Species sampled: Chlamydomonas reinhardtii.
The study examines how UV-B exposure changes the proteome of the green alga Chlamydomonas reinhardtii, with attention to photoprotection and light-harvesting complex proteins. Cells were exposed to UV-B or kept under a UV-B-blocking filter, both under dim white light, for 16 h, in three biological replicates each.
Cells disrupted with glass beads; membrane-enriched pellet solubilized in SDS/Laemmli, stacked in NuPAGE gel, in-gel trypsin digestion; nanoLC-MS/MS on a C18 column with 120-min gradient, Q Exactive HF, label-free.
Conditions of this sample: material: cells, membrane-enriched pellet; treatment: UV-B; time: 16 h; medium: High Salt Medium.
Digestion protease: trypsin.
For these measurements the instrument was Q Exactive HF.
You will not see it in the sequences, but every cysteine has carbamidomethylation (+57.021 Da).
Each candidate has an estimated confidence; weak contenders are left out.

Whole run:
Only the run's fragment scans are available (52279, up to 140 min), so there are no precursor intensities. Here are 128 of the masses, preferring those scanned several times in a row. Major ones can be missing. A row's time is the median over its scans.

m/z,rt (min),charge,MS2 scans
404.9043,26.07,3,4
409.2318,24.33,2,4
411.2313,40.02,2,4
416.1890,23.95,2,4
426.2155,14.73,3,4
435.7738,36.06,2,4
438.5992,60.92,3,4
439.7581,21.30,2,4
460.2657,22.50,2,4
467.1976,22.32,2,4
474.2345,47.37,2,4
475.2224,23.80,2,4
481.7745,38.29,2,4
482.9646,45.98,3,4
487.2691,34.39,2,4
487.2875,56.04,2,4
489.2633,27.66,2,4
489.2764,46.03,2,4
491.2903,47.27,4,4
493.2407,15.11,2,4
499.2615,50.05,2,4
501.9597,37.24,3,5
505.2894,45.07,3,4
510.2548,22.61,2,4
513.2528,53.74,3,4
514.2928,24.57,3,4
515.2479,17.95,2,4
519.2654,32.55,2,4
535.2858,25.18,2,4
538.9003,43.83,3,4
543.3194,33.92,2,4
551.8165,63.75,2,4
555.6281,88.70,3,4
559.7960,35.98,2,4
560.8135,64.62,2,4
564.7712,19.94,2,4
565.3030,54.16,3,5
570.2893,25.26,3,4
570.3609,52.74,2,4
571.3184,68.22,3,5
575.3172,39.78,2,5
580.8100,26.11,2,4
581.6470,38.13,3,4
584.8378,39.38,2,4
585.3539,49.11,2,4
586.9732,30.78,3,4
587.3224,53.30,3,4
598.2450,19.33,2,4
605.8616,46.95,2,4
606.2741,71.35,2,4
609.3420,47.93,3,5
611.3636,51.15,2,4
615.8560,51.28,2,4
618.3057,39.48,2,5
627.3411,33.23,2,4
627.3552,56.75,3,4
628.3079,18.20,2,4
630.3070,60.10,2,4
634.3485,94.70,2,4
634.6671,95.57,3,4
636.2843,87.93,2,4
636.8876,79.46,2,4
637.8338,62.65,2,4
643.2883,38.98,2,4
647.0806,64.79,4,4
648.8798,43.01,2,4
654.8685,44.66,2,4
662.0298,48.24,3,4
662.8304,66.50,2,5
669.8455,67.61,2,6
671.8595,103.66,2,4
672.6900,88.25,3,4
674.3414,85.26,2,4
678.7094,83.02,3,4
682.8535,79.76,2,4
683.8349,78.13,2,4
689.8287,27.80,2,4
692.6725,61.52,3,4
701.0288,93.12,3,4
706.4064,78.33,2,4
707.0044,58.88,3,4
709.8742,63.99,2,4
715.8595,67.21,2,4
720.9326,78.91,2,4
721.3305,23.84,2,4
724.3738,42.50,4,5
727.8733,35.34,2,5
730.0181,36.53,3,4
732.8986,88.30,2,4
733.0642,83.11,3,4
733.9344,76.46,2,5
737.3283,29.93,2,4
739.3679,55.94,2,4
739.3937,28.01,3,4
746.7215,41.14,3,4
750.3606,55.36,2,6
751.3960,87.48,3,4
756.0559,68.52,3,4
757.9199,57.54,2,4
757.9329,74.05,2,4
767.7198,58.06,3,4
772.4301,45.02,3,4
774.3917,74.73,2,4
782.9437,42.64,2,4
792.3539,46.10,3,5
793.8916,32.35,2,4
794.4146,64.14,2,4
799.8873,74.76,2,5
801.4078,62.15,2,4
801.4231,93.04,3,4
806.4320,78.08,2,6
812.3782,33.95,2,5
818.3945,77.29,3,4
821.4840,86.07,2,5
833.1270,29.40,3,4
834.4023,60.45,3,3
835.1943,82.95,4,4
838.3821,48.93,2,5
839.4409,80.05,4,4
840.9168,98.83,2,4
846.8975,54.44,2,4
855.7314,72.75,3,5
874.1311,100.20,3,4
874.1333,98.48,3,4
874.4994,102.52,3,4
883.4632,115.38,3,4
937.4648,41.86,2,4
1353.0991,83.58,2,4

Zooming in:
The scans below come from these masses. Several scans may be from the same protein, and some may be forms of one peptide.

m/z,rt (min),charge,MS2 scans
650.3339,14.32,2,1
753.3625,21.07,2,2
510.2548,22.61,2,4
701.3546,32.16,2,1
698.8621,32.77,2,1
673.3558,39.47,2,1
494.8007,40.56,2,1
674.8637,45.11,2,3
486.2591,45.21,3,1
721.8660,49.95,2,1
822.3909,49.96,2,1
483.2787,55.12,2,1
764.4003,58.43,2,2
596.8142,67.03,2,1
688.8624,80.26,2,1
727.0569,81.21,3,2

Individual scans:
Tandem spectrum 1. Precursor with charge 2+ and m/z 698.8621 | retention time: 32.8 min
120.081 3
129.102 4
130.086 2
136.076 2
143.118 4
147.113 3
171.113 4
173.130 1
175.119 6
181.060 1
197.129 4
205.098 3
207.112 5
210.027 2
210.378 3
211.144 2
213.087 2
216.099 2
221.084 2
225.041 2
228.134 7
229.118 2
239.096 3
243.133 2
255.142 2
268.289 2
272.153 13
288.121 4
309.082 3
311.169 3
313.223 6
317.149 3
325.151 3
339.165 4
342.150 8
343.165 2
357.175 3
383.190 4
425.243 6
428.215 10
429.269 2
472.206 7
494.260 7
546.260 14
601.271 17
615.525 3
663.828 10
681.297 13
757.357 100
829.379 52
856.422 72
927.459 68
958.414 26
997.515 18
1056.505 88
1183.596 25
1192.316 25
ID: GLGLEAVGVNTD[Dehydrated]NR, favoured; or GLGLEAVGVNT[Dehydrated]DNR, outside chance
These differ only in where the modification sits.
Ions assigned for the leading candidate: y1 175.119, y5 601.271, y7 757.357, y8 856.422, y9 927.459, y10 1056.505, b2 171.113, b3 228.134, a2 143.118, int. NT 216.099, int. LE 243.133, int. EAVG 357.175

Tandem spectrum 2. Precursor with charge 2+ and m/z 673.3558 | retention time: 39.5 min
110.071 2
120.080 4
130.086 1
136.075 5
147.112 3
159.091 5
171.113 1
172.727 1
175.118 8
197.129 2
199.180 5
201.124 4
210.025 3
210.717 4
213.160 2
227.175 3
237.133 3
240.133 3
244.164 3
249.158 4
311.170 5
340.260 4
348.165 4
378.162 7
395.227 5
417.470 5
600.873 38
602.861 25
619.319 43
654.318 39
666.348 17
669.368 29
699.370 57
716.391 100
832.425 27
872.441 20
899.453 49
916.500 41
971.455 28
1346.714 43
ID: no peptide assigned

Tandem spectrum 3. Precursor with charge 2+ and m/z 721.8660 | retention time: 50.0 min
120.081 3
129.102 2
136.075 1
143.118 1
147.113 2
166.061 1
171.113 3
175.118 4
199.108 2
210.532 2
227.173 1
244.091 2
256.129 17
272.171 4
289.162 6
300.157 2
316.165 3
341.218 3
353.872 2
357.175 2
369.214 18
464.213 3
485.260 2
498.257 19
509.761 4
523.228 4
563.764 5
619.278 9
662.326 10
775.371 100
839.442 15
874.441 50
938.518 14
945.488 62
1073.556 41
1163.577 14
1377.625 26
ID: [Formyl]-GLGLEAVGVNTDNR, probable
Ions assigned: y1 175.118, y2 289.162, y5 619.278, y7 775.371, y8 874.441, y9 945.488, b2 199.108, b3 256.129, b4 369.214, b5 498.257, a2 171.113, a4 341.218, int. GLE 300.157, int. EAVG 357.175

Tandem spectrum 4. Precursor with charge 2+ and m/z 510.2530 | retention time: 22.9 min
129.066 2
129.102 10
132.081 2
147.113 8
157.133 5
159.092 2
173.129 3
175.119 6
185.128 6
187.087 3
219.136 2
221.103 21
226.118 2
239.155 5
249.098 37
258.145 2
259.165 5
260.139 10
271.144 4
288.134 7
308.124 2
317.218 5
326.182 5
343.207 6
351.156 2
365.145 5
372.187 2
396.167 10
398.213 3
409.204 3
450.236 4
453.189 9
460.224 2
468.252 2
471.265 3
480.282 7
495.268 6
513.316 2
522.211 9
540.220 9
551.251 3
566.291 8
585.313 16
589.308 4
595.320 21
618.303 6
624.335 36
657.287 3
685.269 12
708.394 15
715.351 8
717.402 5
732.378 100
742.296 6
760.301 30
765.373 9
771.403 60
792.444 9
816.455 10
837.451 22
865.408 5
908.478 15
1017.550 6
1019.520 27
ID: [Gln->pyro-Glu]-QHFGSYGIK, secure
Ions assigned: y1 147.113, y3 317.218, y4 480.282, y6 624.335, y7 771.403, b2 249.098, b3 396.167, b4 453.189, b5 540.220, b7 760.301, y1-H2O 129.102, b5-H2O 522.211, b6-H2O 685.269, b7-H2O 742.296, a2 221.103, int. GSY 308.124, int. GSYG 365.145

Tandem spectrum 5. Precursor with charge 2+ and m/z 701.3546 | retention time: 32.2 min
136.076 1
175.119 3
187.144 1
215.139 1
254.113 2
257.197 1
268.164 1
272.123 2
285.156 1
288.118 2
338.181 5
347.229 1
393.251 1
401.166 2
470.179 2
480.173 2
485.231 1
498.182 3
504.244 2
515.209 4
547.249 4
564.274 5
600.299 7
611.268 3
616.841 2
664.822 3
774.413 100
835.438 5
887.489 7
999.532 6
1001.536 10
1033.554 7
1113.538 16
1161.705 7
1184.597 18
ID: [Formyl]-KDENIPLPEYR, favoured; or K[Formyl]DENIPLPEYR, outside chance
These differ only in where the modification sits.
Ions assigned for the leading candidate: y1 175.119, y2 338.181, y4 564.274, y6 774.413, y7 887.489, y8 1001.536, b2 272.123, b3 401.166, b4 515.209, y4-NH3 547.249, b2-H2O 254.113, b4-NH3 498.182, b5-NH3 611.268, int. PLPEY 600.299, Y immonium 136.076

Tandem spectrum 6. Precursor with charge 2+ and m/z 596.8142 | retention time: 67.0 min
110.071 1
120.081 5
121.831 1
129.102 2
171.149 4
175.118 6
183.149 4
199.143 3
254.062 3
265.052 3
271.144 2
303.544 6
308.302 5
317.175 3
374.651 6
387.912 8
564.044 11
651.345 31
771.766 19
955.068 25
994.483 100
ID: VVDLDSFLER, probable
Ions assigned: y1 175.118, y5 651.345, y8 994.483, b2 199.143, y5-H2O++ 317.175, a2 171.149, F immonium 120.081

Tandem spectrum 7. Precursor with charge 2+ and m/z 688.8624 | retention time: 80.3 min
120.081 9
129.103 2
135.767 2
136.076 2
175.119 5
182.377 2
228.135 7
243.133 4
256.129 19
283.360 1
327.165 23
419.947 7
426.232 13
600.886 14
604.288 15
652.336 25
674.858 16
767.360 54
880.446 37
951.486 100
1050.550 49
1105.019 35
ID: [Formyl]-NLAVAIDQVYSR, probable
Ions assigned: y1 175.119, y5 652.336, y6 767.360, y7 880.446, y8 951.486, y9 1050.550, b2 256.129, b3 327.165, b4 426.232, a2 228.135, Y immonium 136.076

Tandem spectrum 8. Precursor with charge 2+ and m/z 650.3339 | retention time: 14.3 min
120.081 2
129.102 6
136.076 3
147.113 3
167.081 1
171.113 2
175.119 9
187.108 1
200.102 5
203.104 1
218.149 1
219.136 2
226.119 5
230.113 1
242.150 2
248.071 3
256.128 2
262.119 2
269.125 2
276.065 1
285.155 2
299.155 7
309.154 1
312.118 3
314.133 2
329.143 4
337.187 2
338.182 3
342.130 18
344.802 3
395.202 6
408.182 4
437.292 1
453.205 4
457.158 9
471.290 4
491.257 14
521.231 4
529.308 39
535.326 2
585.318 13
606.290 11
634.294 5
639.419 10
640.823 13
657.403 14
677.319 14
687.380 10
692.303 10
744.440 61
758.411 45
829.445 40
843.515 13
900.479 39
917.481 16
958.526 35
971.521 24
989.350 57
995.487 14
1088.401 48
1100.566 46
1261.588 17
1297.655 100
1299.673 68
ID: AQEAAAAAAVAAER, secure
Ions assigned: y1 175.119, y7 687.380, y8 758.411, y9 829.445, y10 900.479, y11 971.521, y12 1100.566, b2 200.102, b3 329.143, y13-NH3++ 606.290, b3-NH3 312.118, b5-H2O 453.205, int. AAV 242.150, int. AAAA 285.155

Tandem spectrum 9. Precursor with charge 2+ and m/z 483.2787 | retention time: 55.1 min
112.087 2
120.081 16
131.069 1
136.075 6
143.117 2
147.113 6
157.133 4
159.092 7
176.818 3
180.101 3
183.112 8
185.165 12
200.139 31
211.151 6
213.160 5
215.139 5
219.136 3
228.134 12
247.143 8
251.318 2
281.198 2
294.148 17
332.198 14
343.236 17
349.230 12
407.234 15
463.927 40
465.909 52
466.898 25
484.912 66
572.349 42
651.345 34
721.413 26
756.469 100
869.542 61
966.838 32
ID: NIFAIIM[Oxidation]K, probable
Ions assigned: y1 147.113, y2 294.148, y3 407.234, b2 228.134, y3-CH4SO 343.236, a2 200.139, F immonium 120.081

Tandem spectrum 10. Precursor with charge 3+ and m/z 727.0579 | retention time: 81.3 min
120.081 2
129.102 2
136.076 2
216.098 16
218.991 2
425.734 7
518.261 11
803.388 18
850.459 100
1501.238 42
ID: TNVPSVYAIGDLVPGPMLAHK, uncertain
Ions assigned: y8 850.459, y8++ 425.734, b2 216.098, y1-H2O 129.102, int. PSVYA 518.261, Y immonium 136.076

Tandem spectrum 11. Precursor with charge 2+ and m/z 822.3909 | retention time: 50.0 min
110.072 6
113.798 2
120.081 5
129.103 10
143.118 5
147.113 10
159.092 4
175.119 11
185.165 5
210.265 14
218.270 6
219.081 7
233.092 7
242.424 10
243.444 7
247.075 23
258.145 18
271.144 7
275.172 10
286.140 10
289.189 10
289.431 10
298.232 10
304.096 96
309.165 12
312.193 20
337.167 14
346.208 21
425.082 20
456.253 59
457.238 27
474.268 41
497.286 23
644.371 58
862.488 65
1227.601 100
ID: MDGLSYDFAAVQAQK, secure
Ions assigned: y1 147.113, y2 275.172, y3 346.208, y4 474.268, y6 644.371, y11 1227.601, b2 247.075, b3 304.096, y1-H2O 129.103, y2-NH3 258.145, y4-H2O 456.253, y4-NH3 457.238, a2 219.081, int. DGL 286.140, F immonium 120.081

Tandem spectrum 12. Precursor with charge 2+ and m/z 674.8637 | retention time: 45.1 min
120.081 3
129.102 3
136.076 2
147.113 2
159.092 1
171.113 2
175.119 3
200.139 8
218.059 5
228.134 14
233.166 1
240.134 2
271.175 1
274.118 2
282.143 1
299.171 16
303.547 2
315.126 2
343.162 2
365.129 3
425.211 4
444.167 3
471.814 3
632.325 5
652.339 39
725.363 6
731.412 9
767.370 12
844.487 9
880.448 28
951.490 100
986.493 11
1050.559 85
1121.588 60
Relative to scan 7, the neutral mass is about 28.00 Da lighter. Shared peaks include that scan's y1, y5, y6, y7, y8 and y9. Moved by the same mass: that scan's b2 to 228.134, b3 to 299.171.
ID: NLAVAIDQVYSR, secure
Ions assigned: y1 175.119, y3 425.211, y5 652.339, y6 767.370, y7 880.448, y8 951.490, y9 1050.559, y10 1121.588, b2 228.134, b3 299.171, b3-NH3 282.143, a2 200.139, a3 271.175, int. AV 171.113, int. DQV 343.162, Y immonium 136.076

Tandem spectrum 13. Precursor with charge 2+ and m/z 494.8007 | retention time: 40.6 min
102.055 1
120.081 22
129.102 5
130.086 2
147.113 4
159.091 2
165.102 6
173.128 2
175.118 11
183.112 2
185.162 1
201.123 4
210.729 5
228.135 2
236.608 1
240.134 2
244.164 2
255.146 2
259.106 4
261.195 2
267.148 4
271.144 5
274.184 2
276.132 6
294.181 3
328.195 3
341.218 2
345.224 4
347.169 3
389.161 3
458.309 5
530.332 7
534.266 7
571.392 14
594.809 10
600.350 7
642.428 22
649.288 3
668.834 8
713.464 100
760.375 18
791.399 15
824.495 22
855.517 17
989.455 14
ID: FQAALLAVR, secure
Ions assigned: y1 175.118, y2 274.184, y3 345.224, y4 458.309, y5 571.392, y6 642.428, y7 713.464, b2 276.132, b3 347.169, y3-NH3 328.195, y8-NH3 824.495, b2-NH3 259.106, F immonium 120.081

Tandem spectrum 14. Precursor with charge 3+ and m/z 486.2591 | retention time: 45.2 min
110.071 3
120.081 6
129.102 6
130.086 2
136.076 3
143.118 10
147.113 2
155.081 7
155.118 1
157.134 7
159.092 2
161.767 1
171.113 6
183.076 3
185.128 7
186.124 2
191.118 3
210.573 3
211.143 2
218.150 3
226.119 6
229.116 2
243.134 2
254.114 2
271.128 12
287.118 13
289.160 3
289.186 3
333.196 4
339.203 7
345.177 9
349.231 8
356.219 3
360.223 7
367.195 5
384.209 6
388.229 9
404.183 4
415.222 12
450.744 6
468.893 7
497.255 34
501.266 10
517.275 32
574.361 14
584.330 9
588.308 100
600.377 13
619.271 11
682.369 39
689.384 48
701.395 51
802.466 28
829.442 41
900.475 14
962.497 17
ID: EAALATAFGKPIHM, probable
Ions assigned: y2 287.118, y4 497.255, y6 682.369, y7 829.442, y7++ 415.222, y8 900.475, y8++ 450.744, y9++ 501.266, b2-H2O 183.076, b3-H2O 254.114, b4-H2O 367.195, H immonium 110.071, F immonium 120.081

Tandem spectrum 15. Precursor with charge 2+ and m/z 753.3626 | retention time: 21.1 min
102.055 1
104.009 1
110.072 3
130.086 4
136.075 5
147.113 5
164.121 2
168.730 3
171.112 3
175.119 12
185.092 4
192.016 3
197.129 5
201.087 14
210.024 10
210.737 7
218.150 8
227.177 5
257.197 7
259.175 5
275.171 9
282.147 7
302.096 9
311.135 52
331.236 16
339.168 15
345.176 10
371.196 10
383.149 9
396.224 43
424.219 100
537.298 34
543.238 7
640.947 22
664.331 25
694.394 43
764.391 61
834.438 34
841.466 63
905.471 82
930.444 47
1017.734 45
ID: AEEDGVAAVEIM[Oxidation]AGK, probable
Ions assigned: y1 147.113, y3 275.171, y6 664.331, y8 834.438, y9 905.471, b2 201.087, y1-NH3 130.086, int. EDG 302.096, E immonium 102.055

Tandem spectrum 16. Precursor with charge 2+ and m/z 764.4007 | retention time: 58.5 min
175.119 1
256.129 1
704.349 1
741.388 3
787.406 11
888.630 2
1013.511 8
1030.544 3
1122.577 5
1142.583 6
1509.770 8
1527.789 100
ID: [Formyl]-INLESRPWISER, uncertain
Ions assigned: y1 175.119, y6 787.406, y8 1030.544, b2 256.129, b6 741.388, y8-NH3 1013.511, parent 1527.789

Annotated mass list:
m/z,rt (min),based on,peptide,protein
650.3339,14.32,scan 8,AQEAAAAAAVAAER,Carbohydrate kinase PfkB domain-containing protein (A0A2K3E7Q3)
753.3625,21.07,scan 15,AEEDGVAAVEIM[Oxidation]AGK,Dihydrolipoyl dehydrogenase (A8J1T4)
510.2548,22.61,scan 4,[Gln->pyro-Glu]-QHFGSYGIK,Dihydrolipoyl dehydrogenase (A8J1T4)
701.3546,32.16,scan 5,[Formyl]-KDENIPLPEYR (site uncertain),"30S ribosomal protein 3, chloroplastic (A8I8A3)"
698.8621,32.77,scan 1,GLGLEAVGVNTD[Dehydrated]NR (site uncertain),Dihydrolipoyl dehydrogenase (A8J1T4)
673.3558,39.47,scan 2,not assigned,-
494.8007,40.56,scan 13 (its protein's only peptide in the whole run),FQAALLAVR,DRC10 (rests on one peptide)
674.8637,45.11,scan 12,NLAVAIDQVYSR,"30S ribosomal protein 3, chloroplastic (A8I8A3)"
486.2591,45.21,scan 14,EAALATAFGKPIHM,Dihydrolipoyl dehydrogenase (A8J1T4)
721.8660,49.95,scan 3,[Formyl]-GLGLEAVGVNTDNR,Dihydrolipoyl dehydrogenase (A8J1T4)
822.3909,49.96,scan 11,MDGLSYDFAAVQAQK,Dihydrolipoyl dehydrogenase (A8J1T4)
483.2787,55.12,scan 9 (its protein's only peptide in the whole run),NIFAIIM[Oxidation]K,Uncharacterized protein (A8ITQ1) (rests on one peptide)
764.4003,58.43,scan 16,[Formyl]-INLESRPWISER (only a guess),"30S ribosomal protein 3, chloroplastic (A8I8A3), if the peptide is right"
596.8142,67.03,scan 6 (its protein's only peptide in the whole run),VVDLDSFLER,Phospholipase B-like (A0A2K3E2Z7) (rests on one peptide)
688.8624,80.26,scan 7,[Formyl]-NLAVAIDQVYSR,"30S ribosomal protein 3, chloroplastic (A8I8A3)"
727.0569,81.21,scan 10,TNVPSVYAIGDLVPGPMLAHK (uncertain),"Dihydrolipoyl dehydrogenase (A8J1T4), if the peptide is right"

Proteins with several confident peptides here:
- Scans 1, 3, 4, 11, 14 and 15: 5 peptides of Dihydrolipoyl dehydrogenase (CHLRE_18g749847v5, A8J1T4). These scans cover residues 99-122, 314-327, 359-373 and 489-502 of its 502 residues. Scan 10 may belong here too.
- Scans 5, 7 and 12: 2 peptides of 30S ribosomal protein 3, chloroplastic (CHLRE_02g083950v5, A8I8A3). These scans cover residues 194-204 and 213-224 of its 298 residues. Scan 16 may belong here too.